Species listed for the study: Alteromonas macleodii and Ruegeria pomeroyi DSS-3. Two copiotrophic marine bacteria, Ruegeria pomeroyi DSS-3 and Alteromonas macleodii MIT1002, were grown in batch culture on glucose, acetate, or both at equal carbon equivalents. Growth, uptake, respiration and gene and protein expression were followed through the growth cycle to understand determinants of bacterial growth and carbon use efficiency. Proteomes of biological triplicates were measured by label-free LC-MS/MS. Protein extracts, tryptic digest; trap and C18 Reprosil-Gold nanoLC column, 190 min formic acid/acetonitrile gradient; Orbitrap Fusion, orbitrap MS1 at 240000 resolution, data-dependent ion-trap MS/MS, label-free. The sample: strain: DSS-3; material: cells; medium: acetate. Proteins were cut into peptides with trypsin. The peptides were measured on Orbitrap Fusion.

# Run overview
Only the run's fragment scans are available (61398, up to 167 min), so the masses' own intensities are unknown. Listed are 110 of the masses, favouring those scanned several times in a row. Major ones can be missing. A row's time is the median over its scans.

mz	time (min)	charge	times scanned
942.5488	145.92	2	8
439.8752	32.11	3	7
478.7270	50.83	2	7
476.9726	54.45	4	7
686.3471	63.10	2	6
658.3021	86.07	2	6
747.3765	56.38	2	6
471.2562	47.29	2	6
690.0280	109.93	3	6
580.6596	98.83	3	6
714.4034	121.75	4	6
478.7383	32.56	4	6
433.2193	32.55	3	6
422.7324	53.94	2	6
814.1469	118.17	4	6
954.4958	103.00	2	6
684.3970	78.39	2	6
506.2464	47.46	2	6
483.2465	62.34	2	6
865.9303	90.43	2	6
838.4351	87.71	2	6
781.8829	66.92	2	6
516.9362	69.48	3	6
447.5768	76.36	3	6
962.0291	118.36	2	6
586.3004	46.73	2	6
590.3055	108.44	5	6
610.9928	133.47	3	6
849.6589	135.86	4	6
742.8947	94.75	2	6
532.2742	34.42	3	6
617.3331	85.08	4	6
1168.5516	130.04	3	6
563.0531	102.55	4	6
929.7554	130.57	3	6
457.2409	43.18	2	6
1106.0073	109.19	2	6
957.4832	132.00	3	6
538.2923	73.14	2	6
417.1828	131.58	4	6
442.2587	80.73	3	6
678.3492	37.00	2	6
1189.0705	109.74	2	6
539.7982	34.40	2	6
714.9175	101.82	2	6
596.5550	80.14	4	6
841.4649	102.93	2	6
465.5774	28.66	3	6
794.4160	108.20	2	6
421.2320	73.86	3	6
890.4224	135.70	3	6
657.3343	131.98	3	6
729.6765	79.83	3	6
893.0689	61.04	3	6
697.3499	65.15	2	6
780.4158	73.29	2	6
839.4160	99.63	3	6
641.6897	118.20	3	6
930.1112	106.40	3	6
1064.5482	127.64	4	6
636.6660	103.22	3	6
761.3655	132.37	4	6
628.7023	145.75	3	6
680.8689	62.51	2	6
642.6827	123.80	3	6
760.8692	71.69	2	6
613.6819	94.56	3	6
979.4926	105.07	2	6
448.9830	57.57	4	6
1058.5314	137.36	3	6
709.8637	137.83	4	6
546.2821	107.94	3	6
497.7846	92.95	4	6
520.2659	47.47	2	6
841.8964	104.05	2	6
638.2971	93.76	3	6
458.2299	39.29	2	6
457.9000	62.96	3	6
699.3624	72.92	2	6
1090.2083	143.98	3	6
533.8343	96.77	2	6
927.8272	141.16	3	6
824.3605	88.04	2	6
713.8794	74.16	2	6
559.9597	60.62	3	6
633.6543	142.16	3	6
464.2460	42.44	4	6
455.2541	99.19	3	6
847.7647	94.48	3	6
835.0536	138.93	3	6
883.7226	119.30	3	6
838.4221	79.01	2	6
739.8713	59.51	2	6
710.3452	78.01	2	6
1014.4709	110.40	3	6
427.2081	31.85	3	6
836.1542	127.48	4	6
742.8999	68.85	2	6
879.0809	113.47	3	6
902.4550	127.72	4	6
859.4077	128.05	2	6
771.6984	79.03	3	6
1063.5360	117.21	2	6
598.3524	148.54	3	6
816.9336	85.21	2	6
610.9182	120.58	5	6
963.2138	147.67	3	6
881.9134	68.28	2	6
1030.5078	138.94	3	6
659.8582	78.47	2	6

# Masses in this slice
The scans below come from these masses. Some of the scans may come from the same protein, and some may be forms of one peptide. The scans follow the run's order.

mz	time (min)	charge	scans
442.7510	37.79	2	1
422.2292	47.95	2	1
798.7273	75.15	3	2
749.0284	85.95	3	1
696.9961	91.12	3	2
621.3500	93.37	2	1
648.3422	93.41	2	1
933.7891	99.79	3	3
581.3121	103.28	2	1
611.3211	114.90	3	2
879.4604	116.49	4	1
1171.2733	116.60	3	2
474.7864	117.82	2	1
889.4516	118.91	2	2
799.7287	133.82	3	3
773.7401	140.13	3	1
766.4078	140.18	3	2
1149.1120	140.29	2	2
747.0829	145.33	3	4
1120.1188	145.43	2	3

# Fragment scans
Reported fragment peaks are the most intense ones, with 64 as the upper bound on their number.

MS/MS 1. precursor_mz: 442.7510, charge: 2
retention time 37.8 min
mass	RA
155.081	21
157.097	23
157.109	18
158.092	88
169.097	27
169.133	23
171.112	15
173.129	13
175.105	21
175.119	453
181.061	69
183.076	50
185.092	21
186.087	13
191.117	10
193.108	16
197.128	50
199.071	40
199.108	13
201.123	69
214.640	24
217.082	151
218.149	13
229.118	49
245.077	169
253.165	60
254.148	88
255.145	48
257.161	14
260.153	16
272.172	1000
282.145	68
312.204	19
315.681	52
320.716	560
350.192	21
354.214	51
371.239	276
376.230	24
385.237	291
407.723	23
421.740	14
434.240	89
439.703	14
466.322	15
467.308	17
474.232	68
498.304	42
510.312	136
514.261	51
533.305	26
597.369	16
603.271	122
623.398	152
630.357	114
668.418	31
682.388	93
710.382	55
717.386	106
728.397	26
Peptide: DELRPVR 45%; alternatively none of these 55%
Annotation:
157.109 y1-18
158.092 y1-17
169.133 int(PV-28)
175.119 y1
197.128 int(PV)
217.082 a2
245.077 b2
257.161 y2-17
312.204 y5-17(2+)
320.716 y5(2+)
354.214 y3-17
371.239 y3
376.230 y6-18(2+)
385.237 y6(2+)
434.240 precursor-17(2+)
510.312 y4-17
514.261 b4
623.398 y5-17
682.388 a6
710.382 b6

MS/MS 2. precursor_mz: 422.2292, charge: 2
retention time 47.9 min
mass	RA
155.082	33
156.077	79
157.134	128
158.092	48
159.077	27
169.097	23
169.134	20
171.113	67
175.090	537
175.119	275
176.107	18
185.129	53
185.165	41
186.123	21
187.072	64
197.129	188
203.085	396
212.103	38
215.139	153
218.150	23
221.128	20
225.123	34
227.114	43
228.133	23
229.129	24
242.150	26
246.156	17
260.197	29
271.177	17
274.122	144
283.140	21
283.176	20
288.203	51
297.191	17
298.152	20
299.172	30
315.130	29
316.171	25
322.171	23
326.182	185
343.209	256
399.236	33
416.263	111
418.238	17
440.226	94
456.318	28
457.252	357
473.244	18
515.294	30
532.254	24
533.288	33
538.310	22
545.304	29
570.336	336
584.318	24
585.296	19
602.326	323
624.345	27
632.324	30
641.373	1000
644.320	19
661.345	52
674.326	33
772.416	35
Peptide: AMALNPAR 99%
Annotation:
157.134 int(AL-28)
158.092 y1-17
169.097 int(PA)
175.090 a2
175.119 y1
185.129 int(AL)
203.085 b2
212.103 int(NP)
228.133 int(LN)
229.129 y4(2+)
246.156 y2
274.122 b3
283.140 int(NPA)
299.172 int(ALN)
316.171 int(MAL)
326.182 y3-17
343.209 y3
440.226 y4-17
457.252 y4
570.336 y5
624.345 y6-17
641.373 y6
772.416 y7

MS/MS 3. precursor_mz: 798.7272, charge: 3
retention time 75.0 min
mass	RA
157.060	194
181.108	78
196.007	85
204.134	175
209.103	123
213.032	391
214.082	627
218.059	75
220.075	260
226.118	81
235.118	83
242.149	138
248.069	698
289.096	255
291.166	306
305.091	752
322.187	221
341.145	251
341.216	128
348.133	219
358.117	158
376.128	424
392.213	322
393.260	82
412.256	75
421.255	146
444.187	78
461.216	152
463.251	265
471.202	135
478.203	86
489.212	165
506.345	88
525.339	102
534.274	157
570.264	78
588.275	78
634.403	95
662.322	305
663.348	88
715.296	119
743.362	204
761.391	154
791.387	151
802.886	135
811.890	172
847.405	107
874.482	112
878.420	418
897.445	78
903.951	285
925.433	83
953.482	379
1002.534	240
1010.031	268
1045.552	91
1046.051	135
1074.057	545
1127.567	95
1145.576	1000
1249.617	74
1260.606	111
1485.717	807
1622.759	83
Peptide: SC(+57.02)GALVIAHPQDPGLSEGAAATSGK 99%
Annotation:
181.108 int(AH-28)
204.134 y2
209.103 int(AH)
218.059 int(C(+57.02)G)
220.075 a2
226.118 int(PQ)
235.118 int(HP)
242.149 int(GAL)
248.069 b2
289.096 int(C(+57.02)GA)
291.166 y3
305.091 b3
322.187 int(IAH)
341.145 int(PQD)
341.216 int(GALV)
348.133 a4
358.117 b4-18
376.128 b4
392.213 y4
421.255 int(VIAH)
461.216 a5
463.251 y5
471.202 b5-18
478.203 int(HPQD)
489.212 b5
570.264 b6-18
588.275 b6
743.362 y16(2+)
791.387 y9
802.886 y17-18(2+)
811.890 y17(2+)
847.405 y18(2+)
878.420 y10
903.951 y19(2+)
953.482 y20(2+)
1010.031 y21(2+)
1045.552 y22(2+)
1046.051 y22(2+) isotope
1074.057 y23(2+)
1127.567 y13-18
1145.576 y13
1260.606 y14
1485.717 y16
1622.759 y17

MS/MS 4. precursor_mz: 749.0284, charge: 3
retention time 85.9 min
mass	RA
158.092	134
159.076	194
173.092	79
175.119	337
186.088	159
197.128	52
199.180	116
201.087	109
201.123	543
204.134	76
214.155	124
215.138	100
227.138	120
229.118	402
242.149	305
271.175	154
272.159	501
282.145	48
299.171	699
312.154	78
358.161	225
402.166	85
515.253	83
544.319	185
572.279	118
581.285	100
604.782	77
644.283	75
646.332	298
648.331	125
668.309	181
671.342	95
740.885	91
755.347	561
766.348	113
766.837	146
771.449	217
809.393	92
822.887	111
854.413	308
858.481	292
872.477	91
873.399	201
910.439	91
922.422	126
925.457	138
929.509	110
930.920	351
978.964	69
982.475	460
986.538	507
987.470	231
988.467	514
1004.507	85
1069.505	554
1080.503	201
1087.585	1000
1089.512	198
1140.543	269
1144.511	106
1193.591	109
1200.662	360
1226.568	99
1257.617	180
Peptide: TGLIDTISSMHTPQDEESKR 99%
Annotation:
158.092 y1-17
159.076 b2
175.119 y1
272.159 b3
604.782 y10-18(2+)
648.331 y5
766.348 y13(2+)
822.887 y14(2+)
873.399 y15(2+)
930.920 y16(2+)
987.470 y17(2+)
988.467 y8
1089.512 y9
1226.568 y10
1257.617 b12
Likely co-fragmented peptide: NALITGASGGIGGAIAR (2+, m/z 749.92): b2 186.088, b3 299.171, y6 544.319, y9 771.449, y10 858.481, y11 929.509, y12 986.538, y13 1087.585, y14 1200.662

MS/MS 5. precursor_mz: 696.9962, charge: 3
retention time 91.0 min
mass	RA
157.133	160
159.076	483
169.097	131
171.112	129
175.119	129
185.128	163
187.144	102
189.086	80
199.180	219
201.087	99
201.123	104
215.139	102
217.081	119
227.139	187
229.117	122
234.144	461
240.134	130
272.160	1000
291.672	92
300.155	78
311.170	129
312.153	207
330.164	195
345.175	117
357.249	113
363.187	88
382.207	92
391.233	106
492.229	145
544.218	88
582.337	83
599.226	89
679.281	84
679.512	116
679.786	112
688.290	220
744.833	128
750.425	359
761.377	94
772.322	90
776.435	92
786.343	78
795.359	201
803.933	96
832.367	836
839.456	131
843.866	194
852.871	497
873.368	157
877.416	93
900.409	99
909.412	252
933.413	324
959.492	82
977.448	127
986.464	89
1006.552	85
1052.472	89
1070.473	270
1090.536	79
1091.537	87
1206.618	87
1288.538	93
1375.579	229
Relative to scan 4, the neutral mass is about 156.10 Da lighter. The peaks in common include scan 4's b2 and b3. Shifted by that mass, divided by the ion's charge: scan 4's y5 to 492.229 (y4 here), y8 to 832.367 (y7 here), y9 to 933.413 (y8 here), y10 to 1070.473 (y9 here), y13(2+) to 688.290 (y12(2+) here).
Peptide: TGLIDTISSMHTPQDEESK 99%
Annotation:
159.076 b2
171.112 int(GL)
187.144 int(TI-28)
189.086 int(DT-28)
201.123 int(IS)
215.139 int(TI)
217.081 int(DT)
229.117 int(ID)
234.144 y2
272.160 b3
312.153 int(IDT-18)
330.164 int(IDT)
345.175 y3-18
363.187 y3
492.229 y4
599.226 int(PQDEE)
679.281 y12-18(2+)
679.786 y12-18(2+) isotope
688.290 y12(2+)
744.833 y13(2+)
795.359 y14(2+)
832.367 y7
843.866 y15-18(2+)
852.871 y15(2+)
900.409 y16-18(2+)
909.412 y16(2+)
933.413 y8
1052.472 y9-18
1070.473 y9
1288.538 y11
1375.579 y12

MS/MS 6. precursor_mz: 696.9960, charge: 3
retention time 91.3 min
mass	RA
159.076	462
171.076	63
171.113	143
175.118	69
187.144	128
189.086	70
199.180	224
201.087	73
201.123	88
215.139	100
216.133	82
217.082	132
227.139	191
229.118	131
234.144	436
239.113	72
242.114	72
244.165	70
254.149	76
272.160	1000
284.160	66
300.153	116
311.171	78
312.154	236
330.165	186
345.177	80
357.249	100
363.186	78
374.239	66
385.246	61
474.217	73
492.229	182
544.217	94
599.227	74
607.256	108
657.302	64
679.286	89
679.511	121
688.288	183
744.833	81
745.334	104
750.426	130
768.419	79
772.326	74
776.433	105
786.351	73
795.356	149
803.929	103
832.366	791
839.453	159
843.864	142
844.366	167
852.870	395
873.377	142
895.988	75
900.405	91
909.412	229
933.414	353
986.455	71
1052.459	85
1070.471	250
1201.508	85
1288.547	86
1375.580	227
The same precursor as scan 5 and at about the same time. Shared peaks include that scan's y9, y11, y12, y12(2+), y13(2+), y14(2+), y15(2+) and y16(2+).
Peptide: TGLIDTISSMHTPQDEESK 99%
Annotation:
159.076 b2
171.113 int(GL)
187.144 int(TI-28)
189.086 int(DT-28)
201.123 int(IS)
215.139 int(TI)
216.133 y2-18
217.082 int(DT)
229.118 int(ID)
234.144 y2
239.113 int(HT)
244.165 a3
254.149 b3-18
272.160 b3
312.154 int(IDT-18)
330.165 int(IDT)
345.177 y3-18
357.249 a4
363.186 y3
385.246 b4
474.217 y4-18
492.229 y4
599.227 int(PQDEE)
607.256 y5
679.286 y12-18(2+)
688.288 y12(2+)
744.833 y13(2+)
745.334 y13(2+) isotope
786.351 y14-18(2+)
795.356 y14(2+)
832.366 y7
843.864 y15-18(2+)
844.366 y15-18(2+) isotope
852.870 y15(2+)
900.405 y16-18(2+)
909.412 y16(2+)
933.414 y8
1052.459 y9-18
1070.471 y9
1201.508 y10
1288.547 y11
1375.580 y12

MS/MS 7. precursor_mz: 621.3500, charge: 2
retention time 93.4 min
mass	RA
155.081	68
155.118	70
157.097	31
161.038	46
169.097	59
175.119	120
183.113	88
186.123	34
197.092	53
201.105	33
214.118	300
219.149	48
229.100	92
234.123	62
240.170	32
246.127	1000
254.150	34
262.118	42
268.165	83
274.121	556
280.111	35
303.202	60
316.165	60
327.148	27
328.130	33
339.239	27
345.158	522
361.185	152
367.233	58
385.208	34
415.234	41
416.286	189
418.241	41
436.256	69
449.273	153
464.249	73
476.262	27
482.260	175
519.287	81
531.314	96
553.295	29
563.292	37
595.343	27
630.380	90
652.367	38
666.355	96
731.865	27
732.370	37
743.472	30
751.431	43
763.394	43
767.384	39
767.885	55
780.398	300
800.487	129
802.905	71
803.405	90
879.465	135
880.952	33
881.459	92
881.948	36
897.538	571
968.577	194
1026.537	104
Peptide: C(+57.02)LAPGIVDIGVK 99%
Annotation:
155.081 int(PG)
157.097 int(GV)
169.097 int(AP)
246.127 a2
268.165 int(PGI)
274.121 b2
303.202 y3
327.148 b3-18
345.158 b3
367.233 int(PGIV)
385.208 int(GIVD)
416.286 y4
449.273 y9(2+)
482.260 int(PGIVD)
531.314 y5
595.343 int(PGIVDI)
630.380 y6
743.472 y7
800.487 y8
897.538 y9
968.577 y10
Likely co-fragmented peptide: VNFVNFTGSVR (2+, m/z 620.33): y1 175.119, b2 214.118, b3 361.185, y4 418.241, y5 519.287, y6 666.355, y7 780.398, y8 879.465, y9 1026.537

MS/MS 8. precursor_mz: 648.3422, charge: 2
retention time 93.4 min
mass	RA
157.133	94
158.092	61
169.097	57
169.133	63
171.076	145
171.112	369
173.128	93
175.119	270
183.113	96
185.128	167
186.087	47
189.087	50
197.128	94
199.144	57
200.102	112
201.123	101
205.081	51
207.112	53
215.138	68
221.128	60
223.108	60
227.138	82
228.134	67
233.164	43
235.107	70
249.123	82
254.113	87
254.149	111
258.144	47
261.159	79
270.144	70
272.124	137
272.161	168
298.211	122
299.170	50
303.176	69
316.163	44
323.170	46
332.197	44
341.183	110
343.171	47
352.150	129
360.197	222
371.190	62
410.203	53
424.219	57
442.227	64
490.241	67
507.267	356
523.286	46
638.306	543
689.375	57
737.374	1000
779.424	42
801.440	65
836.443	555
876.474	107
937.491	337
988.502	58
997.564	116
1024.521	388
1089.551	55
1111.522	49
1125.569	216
Peptide: GITSTVVMFGGAR 99%
Annotation:
158.092 y1-17
171.076 int(TS-18)
171.112 b2
173.128 int(TV-28)
175.119 y1
183.113 int(TV-18)
186.087 int(GGA)
189.087 int(TS)
197.128 int(IT-18)
199.144 int(VV)
201.123 int(TV)
215.138 int(IT)
254.149 b3-18
272.161 b3
303.176 y3
341.183 b4-18
343.171 y4-17
360.197 y4
442.227 b5-18
490.241 y5-17
507.267 y5
638.306 y6
737.374 y7
836.443 y8
937.491 y9
1024.521 y10
1125.569 y11

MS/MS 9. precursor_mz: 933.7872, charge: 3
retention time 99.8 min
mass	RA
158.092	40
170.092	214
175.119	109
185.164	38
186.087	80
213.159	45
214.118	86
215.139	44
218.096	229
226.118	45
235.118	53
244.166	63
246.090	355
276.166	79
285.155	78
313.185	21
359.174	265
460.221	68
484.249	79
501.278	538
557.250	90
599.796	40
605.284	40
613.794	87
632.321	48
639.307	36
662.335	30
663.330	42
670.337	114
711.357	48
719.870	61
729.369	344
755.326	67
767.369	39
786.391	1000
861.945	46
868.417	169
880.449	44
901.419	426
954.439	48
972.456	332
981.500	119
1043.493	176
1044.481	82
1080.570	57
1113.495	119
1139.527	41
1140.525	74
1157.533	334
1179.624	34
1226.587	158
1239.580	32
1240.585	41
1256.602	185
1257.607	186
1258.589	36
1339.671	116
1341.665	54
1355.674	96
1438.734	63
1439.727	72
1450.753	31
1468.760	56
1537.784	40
Peptide: unknown

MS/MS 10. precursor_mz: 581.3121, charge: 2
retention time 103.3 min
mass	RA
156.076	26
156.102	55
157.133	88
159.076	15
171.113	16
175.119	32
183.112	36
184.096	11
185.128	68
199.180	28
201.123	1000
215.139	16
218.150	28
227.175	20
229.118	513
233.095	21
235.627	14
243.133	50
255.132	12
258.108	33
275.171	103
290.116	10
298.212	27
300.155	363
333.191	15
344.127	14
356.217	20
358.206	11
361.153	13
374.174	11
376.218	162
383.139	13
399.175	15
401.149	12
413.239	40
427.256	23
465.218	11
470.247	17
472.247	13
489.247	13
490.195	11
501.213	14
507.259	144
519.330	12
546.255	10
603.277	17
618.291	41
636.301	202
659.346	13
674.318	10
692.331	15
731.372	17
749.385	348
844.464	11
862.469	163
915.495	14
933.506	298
Peptide: DIALLEMTGAK 99%
Annotation:
157.133 int(IA-28)
159.076 int(TG)
185.128 int(IA)
199.180 int(LL-28)
201.123 a2
215.139 int(LE-28)
218.150 y2
227.175 int(LL)
229.118 b2
233.095 int(MT)
243.133 int(LE)
275.171 y3
290.116 int(MTG)
298.212 int(IAL)
300.155 b3
356.217 int(LLE)
358.206 y4-18
361.153 int(MTGA)
374.174 int(LEM)
376.218 y4
413.239 b4
427.256 int(ALLE)
489.247 y5-18
507.259 y5
618.291 y6-18
636.301 y6
731.372 y7-18
749.385 y7
844.464 y8-18
862.469 y8
915.495 y9-18
933.506 y9

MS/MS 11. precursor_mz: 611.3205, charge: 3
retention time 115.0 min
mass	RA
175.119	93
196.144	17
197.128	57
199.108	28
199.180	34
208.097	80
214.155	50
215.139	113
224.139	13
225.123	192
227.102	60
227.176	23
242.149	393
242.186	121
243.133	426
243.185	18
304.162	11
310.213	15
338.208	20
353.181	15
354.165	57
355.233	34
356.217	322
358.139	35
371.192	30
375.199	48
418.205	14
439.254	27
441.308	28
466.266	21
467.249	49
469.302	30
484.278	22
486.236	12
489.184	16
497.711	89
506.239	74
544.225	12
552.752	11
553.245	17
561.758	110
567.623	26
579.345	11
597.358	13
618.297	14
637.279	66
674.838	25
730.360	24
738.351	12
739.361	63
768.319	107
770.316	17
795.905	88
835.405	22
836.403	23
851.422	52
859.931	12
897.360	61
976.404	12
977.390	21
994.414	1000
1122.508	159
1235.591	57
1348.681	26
Peptide: LQLELLKPEMMMAER 99%
Annotation:
175.119 y1
199.108 int(PE-28)
199.180 int(LL-28)
214.155 a2
215.139 int(LE-28)
224.139 b2-18
225.123 b2-17
227.102 int(PE)
227.176 int(LL)
242.149 b2
242.186 int(LK)
243.133 int(LE)
304.162 y2
338.208 b3-17
353.181 int(QLE-18)
355.233 b3
356.217 int(LEL)
371.192 int(QLE)
375.199 y3
466.266 b4-18
467.249 b4-17
469.302 int(LELL)
484.278 b4
486.236 int(KPEM)
489.184 int(PEMM)
497.711 y8(2+)
506.239 y4
552.752 y9-18(2+)
553.245 y9-17(2+)
561.758 y9(2+)
579.345 b5-18
597.358 b5
618.297 y10(2+)
637.279 y5
674.838 y11(2+)
730.360 y12-18(2+)
739.361 y12(2+)
768.319 y6
795.905 y13(2+)
851.422 y14-17(2+)
859.931 y14(2+)
897.360 y7
976.404 y8-18
977.390 y8-17
994.414 y8
1122.508 y9
1235.591 y10
1348.681 y11

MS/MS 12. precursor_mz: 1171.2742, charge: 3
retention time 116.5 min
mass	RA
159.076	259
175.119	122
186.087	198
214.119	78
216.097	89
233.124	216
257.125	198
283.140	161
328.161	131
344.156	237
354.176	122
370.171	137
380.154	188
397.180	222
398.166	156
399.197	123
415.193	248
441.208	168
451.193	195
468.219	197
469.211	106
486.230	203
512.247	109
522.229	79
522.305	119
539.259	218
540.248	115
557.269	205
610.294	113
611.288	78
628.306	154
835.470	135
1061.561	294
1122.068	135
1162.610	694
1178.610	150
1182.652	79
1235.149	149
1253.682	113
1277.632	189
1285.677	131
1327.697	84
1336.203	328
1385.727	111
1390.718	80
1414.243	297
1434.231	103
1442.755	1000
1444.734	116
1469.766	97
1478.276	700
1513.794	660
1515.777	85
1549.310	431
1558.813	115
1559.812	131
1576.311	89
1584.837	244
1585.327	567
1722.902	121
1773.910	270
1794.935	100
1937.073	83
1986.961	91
Peptide: SAGQAAAAGGVTTIITRPDTNPAIDTPEALEFVTR 99%
Annotation:
159.076 b2
175.119 y1
186.087 int(GQ)
214.119 int(AAA)
216.097 b3
257.125 int(AGQ)
283.140 int(NPA)
328.161 int(AGQA)
344.156 b4
397.180 b5-18
398.166 b5-17
415.193 b5
468.219 b6-18
486.230 b6
522.305 y4
539.259 b7-18
557.269 b7
610.294 b8-18
628.306 b8
835.470 y7
1061.561 y9
1122.068 y20(2+)
1162.610 y10
1178.610 y21(2+)
1235.149 y22(2+)
1277.632 y11
1285.677 y23(2+)
1327.697 y24-17(2+)
1336.203 y24(2+)
1385.727 y25(2+)
1390.718 y12
1414.243 y26(2+)
1434.231 y27-17(2+)
1442.755 y27(2+)
1444.734 y13-17
1469.766 y28-17(2+)
1478.276 y28(2+)
1513.794 y29(2+)
1549.310 y30(2+)
1558.813 y14
1559.812 y14 isotope
1576.311 y31-17(2+)
1584.837 y31(2+)
1585.327 y31(2+) isotope
1773.910 y16

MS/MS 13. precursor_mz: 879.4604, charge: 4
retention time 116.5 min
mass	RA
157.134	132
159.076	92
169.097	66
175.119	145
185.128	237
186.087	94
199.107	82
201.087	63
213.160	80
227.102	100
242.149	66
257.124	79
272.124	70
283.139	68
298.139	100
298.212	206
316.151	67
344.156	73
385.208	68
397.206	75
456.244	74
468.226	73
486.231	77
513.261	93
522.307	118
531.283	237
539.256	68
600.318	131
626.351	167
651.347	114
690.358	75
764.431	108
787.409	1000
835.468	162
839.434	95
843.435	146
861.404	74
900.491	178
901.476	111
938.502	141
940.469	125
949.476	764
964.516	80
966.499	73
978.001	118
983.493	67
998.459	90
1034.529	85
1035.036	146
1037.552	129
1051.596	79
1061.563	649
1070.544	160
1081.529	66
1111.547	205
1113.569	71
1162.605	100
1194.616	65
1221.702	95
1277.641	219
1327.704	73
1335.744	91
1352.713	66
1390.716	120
Peptide: SAGQAAAAGGVTTIITRPDTNPAIDTPEALEFVTR selected as M+3 85%; alternatively SAGQAAAAGGVTTIITRPDTN(+0.98)PAIDTPEALEFVTR selected as M+2 5%
Annotation, taking the likeliest candidate:
159.076 b2
175.119 y1
186.087 int(AGG)
257.124 int(AGQ)
283.139 int(NPA)
298.139 int(PEA)
344.156 b4
397.206 int(PAID)
468.226 b6-18
486.231 b6
522.307 y4
531.283 y9(2+)
539.256 b7-18
651.347 y5
764.431 y6
835.468 y7
964.516 y8
1061.563 y9
1113.569 y20-17(2+)
1162.605 y10
1277.641 y11
1327.704 y24-17(2+)
1352.713 b16-18
1390.716 y12

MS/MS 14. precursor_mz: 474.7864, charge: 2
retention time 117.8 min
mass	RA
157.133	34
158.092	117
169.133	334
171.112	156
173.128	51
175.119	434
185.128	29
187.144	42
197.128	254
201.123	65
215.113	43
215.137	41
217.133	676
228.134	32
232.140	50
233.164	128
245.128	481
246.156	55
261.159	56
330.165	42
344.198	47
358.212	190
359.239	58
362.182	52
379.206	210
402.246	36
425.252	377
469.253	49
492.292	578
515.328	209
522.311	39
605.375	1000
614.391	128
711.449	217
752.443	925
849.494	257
Peptide: VPFLLFGR 99%
Annotation:
158.092 y1-17
169.133 a2
175.119 y1
197.128 b2
215.113 y2-17
217.133 int(PF-28)
232.140 y2
233.164 int(FL-28)
245.128 int(PF)
261.159 int(FL)
344.198 b3
358.212 int(PFL)
362.182 y3-17
379.206 y3
425.252 y7(2+)
492.292 y4
605.375 y5
752.443 y6
849.494 y7

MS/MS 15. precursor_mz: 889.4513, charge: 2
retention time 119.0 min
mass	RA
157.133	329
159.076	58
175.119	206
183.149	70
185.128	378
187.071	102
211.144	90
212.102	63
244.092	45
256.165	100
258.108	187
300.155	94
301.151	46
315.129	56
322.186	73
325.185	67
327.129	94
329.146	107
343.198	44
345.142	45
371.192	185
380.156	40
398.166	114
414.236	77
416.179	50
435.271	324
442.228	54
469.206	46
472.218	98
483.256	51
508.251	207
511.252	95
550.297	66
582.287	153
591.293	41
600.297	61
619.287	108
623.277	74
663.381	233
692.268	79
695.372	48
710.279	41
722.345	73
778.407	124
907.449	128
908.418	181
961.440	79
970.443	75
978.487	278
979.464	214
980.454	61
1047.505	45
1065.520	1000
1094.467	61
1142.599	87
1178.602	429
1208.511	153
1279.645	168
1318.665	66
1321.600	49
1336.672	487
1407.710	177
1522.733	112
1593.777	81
Peptide: ALADAGTISAEDLDLFR 99%
Annotation:
157.133 a2
159.076 int(GT)
175.119 y1
185.128 b2
187.071 int(AD)
244.092 int(DAG)
256.165 b3
258.108 int(ADA)
300.155 int(LAD)
315.129 int(ADAG)
322.186 y2
343.198 a4
345.142 int(DAGT)
371.192 b4
414.236 a5
435.271 y3
442.228 b5
550.297 y4
582.287 b7-18
600.297 b7
663.381 y5
695.372 b8-18
778.407 y6
907.449 y7
978.487 y8
1047.505 y9-18
1065.520 y9
1178.602 y10
1279.645 y11
1318.665 y12-18
1336.672 y12
1407.710 y13
1522.733 y14
1593.777 y15

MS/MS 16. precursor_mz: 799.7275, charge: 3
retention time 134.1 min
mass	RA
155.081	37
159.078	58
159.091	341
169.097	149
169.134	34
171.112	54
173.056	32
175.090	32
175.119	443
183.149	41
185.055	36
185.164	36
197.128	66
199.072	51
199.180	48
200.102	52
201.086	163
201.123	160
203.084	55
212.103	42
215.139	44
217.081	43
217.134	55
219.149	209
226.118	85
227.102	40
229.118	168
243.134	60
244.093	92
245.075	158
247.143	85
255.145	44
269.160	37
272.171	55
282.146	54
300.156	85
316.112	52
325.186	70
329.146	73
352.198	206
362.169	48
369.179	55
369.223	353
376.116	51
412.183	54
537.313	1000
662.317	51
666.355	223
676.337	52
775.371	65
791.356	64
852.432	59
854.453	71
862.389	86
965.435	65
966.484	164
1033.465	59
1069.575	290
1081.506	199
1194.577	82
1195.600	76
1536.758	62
Peptide: FVDTAQEAVEIIDNWEPAPPR 99%
Annotation:
159.091 imm. W
169.097 int(PA)
171.112 int(AV)
175.119 y1
199.072 int(DT-18)
200.102 int(AQ)
201.086 int(EA)
201.123 int(VE-28)
215.139 int(EI-28)
217.081 int(DT)
219.149 a2
227.102 int(EP)
229.118 int(VE)
243.134 int(EI)
247.143 b2
255.145 y2-17
269.160 y5(2+)
272.171 y2
282.146 int(EAV-18)
300.156 int(EAV)
329.146 int(AQE)
352.198 y3-17
362.169 b3
369.223 y3
537.313 y5
662.317 b6
666.355 y6
791.356 b7
852.432 y7
862.389 b8
966.484 y8
1081.506 y9
1194.577 y10

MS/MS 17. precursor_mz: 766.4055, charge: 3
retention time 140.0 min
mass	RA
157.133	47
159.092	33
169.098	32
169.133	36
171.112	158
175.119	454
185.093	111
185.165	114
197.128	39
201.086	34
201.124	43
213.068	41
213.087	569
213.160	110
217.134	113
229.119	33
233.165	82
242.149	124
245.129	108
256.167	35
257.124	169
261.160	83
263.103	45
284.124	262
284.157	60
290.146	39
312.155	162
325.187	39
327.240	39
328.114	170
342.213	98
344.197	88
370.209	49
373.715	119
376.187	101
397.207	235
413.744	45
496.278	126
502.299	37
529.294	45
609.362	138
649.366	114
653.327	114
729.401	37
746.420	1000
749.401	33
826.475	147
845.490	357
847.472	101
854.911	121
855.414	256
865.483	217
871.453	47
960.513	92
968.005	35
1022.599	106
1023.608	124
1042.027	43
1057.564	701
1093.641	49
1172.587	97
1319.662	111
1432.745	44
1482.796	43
Peptide: LGAGAPADLVLFDPDVPFVLDR 90%
Annotation:
169.098 int(AP)
169.133 int(VP-28)
171.112 b2
175.119 y1
185.093 int(DP-28)
185.165 int(LV-28)
197.128 int(VP)
201.124 int(DL-28)
213.087 int(DP)
213.160 int(LV)
217.134 int(PF-28)
229.119 int(DL)
233.165 int(LF-28)
242.149 b3
245.129 int(PF)
257.124 int(GAGA)
261.160 int(LF)
263.103 int(FD)
284.124 int(PAD)
290.146 y2
312.155 int(PDV)
325.187 y5(2+)
328.114 int(DPD)
342.213 a5
344.197 int(VPF)
370.209 b5
373.715 y6(2+)
376.187 int(LFD)
397.207 int(PADL)
496.278 int(PADLV)
502.299 y4
529.294 y9(2+)
609.362 int(PADLVL)
649.366 y5
653.327 b8
729.401 y6-17
746.420 y6
845.490 y7
847.472 b10-18
865.483 b10
871.453 y15-18(2+)
960.513 y8
1057.564 y9
1172.587 y10
1319.662 y11
1432.745 y12

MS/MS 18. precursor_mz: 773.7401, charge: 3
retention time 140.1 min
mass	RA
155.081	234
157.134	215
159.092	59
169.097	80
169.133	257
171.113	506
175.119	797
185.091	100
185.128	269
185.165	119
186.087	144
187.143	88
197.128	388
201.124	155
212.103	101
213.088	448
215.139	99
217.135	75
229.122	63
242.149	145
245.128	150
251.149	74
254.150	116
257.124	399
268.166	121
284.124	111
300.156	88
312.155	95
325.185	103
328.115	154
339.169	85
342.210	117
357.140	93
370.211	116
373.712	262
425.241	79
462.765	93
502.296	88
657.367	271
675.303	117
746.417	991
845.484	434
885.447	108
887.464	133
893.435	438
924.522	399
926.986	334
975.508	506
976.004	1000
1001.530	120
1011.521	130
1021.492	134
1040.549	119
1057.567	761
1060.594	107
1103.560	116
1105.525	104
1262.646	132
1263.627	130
Against scan 17, this peptide measures about 22.00 Da heavier. Shared peaks include that scan's b5, y1, y4, y5(2+), y6, y6(2+), y7 and y9.
Peptide: LGAGAPADLVLFDPDVPFVLDR + a sodium ion in place of a proton (+21.982 Da) (site open) 90%
Annotation:
169.097 int(AP)
169.133 int(VP-28)
171.113 b2
175.119 y1
185.091 int(DP-28)
186.087 int(GAG)
197.128 int(VP)
213.088 int(DP)
217.135 int(PF-28)
242.149 b3
245.128 int(PF)
257.124 int(GAGA)
312.155 int(PDV)
325.185 y5(2+)
328.115 int(DPD)
342.210 a5
370.211 b5
373.712 y6(2+)
502.296 y4
675.303 b8
746.417 y6
845.484 y7
887.464 b10
926.986 y16(2+)
975.508 y17(2+)
976.004 y17(2+) isotope
1040.549 y9-17
1057.567 y9
1103.560 y21(2+)
1262.646 b13

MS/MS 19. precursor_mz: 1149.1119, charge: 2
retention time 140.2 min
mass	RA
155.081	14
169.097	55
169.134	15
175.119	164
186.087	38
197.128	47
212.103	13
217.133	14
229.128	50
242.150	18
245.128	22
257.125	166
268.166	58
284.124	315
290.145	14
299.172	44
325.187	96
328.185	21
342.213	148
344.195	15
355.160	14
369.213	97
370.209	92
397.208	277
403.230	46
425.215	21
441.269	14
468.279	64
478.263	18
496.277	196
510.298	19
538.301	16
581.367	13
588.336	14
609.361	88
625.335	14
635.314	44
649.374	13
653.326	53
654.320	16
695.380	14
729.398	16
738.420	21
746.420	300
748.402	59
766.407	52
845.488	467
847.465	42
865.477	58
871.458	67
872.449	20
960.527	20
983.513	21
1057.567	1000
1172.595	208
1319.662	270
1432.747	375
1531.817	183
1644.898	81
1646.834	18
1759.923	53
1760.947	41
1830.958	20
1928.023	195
Same neutral mass as scan 17, at another charge and at about the same time. Recurring here: that scan's y1, y2, y6, y7, y9, y10, y11 and y12.
Peptide: LGAGAPADLVLFDPDVPFVLDR 99%
Annotation:
169.097 int(AP)
169.134 int(VP-28)
175.119 y1
186.087 int(GAG)
197.128 int(VP)
217.133 int(PF-28)
242.150 b3
245.128 int(PF)
257.125 int(GAGA)
284.124 int(PAD)
290.145 y2
299.172 b4
328.185 int(DLV)
342.213 a5
344.195 int(VPF)
355.160 int(APAD)
370.209 b5
397.208 int(PADL)
403.230 y3
441.269 int(DLVL)
496.277 int(PADLV)
538.301 b7
609.361 int(PADLVL)
625.335 a8
635.314 b8-18
653.326 b8
729.398 y6-17
738.420 a9
746.420 y6
748.402 b9-18
766.407 b9
845.488 y7
847.465 b10-18
865.477 b10
871.458 y15-18(2+)
1057.567 y9
1172.595 y10
1319.662 y11
1432.747 y12
1531.817 y13
1644.898 y14
1759.923 y15
1830.958 y16
1928.023 y17

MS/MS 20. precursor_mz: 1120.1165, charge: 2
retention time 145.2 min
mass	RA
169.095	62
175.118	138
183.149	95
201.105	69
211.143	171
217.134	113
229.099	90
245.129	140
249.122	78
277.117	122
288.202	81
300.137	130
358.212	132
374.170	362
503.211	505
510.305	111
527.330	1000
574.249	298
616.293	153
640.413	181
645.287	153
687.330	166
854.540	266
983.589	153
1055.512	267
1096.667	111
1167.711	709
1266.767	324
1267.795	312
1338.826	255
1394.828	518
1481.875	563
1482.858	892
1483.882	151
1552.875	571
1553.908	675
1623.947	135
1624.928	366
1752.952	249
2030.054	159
Peptide: LPFEEAASGAVALETLLPAALR 99%
Annotation:
169.095 int(PA)
175.118 y1
183.149 a2
211.143 b2
217.134 int(PF-28)
245.129 int(PF)
249.122 int(FE-28)
277.117 int(FE)
288.202 y2
358.212 b3
374.170 int(PFE)
503.211 int(PFEE)
510.305 y5-17
527.330 y5
574.249 int(PFEEA)
616.293 b5
640.413 y6
645.287 int(PFEEAA)
687.330 b6
854.540 y8
983.589 y9
1096.667 y10
1167.711 y11
1266.767 y12
1394.828 y14
1481.875 y15
1552.875 y16
1623.947 y17
1752.952 y18

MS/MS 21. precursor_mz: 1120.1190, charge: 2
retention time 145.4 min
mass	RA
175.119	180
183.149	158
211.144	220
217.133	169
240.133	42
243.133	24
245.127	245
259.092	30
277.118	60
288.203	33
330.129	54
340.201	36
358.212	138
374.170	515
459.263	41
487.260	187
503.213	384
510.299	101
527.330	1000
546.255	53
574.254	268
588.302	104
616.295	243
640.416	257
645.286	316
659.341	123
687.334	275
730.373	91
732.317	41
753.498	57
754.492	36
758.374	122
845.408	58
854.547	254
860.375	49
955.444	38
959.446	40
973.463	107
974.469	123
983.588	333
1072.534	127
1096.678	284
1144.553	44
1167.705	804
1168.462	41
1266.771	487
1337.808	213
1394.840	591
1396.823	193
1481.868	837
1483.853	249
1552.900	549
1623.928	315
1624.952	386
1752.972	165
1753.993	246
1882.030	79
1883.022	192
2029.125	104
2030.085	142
Same precursor as scan 20 and at about the same time. Recurring here: scan 20's y10, y11, y12, y14, y15, y16, y17 and y18.
Peptide: LPFEEAASGAVALETLLPAALR 99%
Annotation:
175.119 y1
183.149 a2
211.144 b2
217.133 int(PF-28)
240.133 int(PAA)
243.133 int(LE)
245.127 int(PF)
259.092 int(EE)
277.118 int(FE)
288.203 y2
330.129 int(EEA)
340.201 b3-18
358.212 b3
374.170 int(PFE)
459.263 a4
487.260 b4
503.213 int(PFEE)
510.299 y5-17
527.330 y5
574.254 int(PFEEA)
588.302 a5
616.295 b5
640.416 y6
645.286 int(PFEEAA)
659.341 a6
687.334 b6
730.373 a7
753.498 y7
758.374 b7
845.408 b8
854.547 y8
955.444 b10-18
973.463 b10
974.469 b10 isotope
983.588 y9
1072.534 b11
1096.678 y10
1167.705 y11
1266.771 y12
1337.808 y13
1394.840 y14
1481.868 y15
1552.900 y16
1623.928 y17
1752.972 y18
1882.030 y19
2029.125 y20

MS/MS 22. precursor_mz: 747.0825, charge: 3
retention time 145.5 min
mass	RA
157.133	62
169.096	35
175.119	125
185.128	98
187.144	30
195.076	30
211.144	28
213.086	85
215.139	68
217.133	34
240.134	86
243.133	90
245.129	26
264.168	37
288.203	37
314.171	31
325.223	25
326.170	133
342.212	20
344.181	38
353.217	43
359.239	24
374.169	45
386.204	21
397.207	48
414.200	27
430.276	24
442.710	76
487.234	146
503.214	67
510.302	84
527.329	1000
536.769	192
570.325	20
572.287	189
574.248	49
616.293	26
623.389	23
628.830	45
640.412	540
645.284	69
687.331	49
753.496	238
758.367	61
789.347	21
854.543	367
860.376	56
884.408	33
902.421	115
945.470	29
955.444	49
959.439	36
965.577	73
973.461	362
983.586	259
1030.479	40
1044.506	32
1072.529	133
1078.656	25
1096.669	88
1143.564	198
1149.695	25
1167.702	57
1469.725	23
The same neutral mass as scan 21, at another charge and at about the same time. Shared peaks include that scan's y2, y5, y6, y7, y8, y9, y10 and y11.
Peptide: LPFEEAASGAVALETLLPAALR 98%
Annotation:
157.133 int(AL-28)
169.096 int(PA)
175.119 y1
185.128 int(AL)
187.144 int(TL-28)
211.144 b2
215.139 int(TL)
217.133 int(PF-28)
240.134 int(PAA)
243.133 int(LE)
245.129 int(PF)
264.168 y5(2+)
288.203 y2
314.171 int(ALE)
326.170 int(LET-18)
342.212 y3-17
344.181 int(LET)
353.217 int(LPAA)
359.239 y3
374.169 int(PFE)
430.276 y4
503.214 int(PFEE)
510.302 y5-17
527.329 y5
574.248 int(PFEEA)
616.293 b5
623.389 y6-17
640.412 y6
645.284 int(PFEEAA)
687.331 b6
753.496 y7
758.367 b7
854.543 y8
884.408 b9-18
902.421 b9
945.470 a10
955.444 b10-18
965.577 y9-18
973.461 b10
983.586 y9
1072.529 b11
1078.656 y10-18
1096.669 y10
1143.564 b12
1149.695 y11-18
1167.702 y11

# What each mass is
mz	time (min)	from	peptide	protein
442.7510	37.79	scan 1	DELRPVR (only a guess)	AMP nucleosidase (Q5LN70), if the peptide is right
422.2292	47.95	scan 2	AMALNPAR	Dihydroorotase, multifunctional complex type (Q5LX78)
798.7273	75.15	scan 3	SC(+57.02)GALVIAHPQDPGLSEGAAATSGK	Dihydroorotase, multifunctional complex type (Q5LX78)
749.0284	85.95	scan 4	TGLIDTISSMHTPQDEESKR	Dihydroorotase, multifunctional complex type (Q5LX78)
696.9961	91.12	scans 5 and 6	TGLIDTISSMHTPQDEESK	Dihydroorotase, multifunctional complex type (Q5LX78)
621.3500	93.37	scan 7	C(+57.02)LAPGIVDIGVK	Dihydroorotase, multifunctional complex type (Q5LX78)
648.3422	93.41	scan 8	GITSTVVMFGGAR	AMP nucleosidase (Q5LN70)
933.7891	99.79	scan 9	unknown	-
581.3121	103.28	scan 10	DIALLEMTGAK	Dihydroorotase, multifunctional complex type (Q5LX78)
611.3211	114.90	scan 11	LQLELLKPEMMMAER	AMP nucleosidase (Q5LN70)
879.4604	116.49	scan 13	SAGQAAAAGGVTTIITRPDTNPAIDTPEALEFVTR selected as M+3	Dihydroorotase, multifunctional complex type (Q5LX78)
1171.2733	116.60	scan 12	SAGQAAAAGGVTTIITRPDTNPAIDTPEALEFVTR	Dihydroorotase, multifunctional complex type (Q5LX78)
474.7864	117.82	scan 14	VPFLLFGR	AMP nucleosidase (Q5LN70)
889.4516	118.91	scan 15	ALADAGTISAEDLDLFR	AMP nucleosidase (Q5LN70)
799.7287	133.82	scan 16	FVDTAQEAVEIIDNWEPAPPR	AMP nucleosidase (Q5LN70)
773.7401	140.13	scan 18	LGAGAPADLVLFDPDVPFVLDR plus a sodium ion in place of a proton (+21.982 Da), site not determined	Dihydroorotase, multifunctional complex type (Q5LX78)
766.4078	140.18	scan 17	LGAGAPADLVLFDPDVPFVLDR	Dihydroorotase, multifunctional complex type (Q5LX78)
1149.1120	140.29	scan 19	LGAGAPADLVLFDPDVPFVLDR	Dihydroorotase, multifunctional complex type (Q5LX78)
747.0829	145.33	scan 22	LPFEEAASGAVALETLLPAALR	Dihydroorotase, multifunctional complex type (Q5LX78)
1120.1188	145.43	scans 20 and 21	LPFEEAASGAVALETLLPAALR	Dihydroorotase, multifunctional complex type (Q5LX78)

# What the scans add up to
- Scans 2, 3, 4, 5, 6, 7, 10, 12, 13, 17, 18, 19, 20, 21 and 22: 9 peptides of Dihydroorotase, multifunctional complex type (SPO0284, Q5LX78). These scans cover residues 56-67, 81-115, 176-200, 222-232, 301-342, 357-364 and 373-394 of its 429 residues.
- Scans 8, 11, 14, 15 and 16: 5 peptides of AMP nucleosidase (SPO3342, Q5LN70). These scans cover residues 64-91, 230-237 and 248-285 of its 291 residues. Scan 1 may belong here too.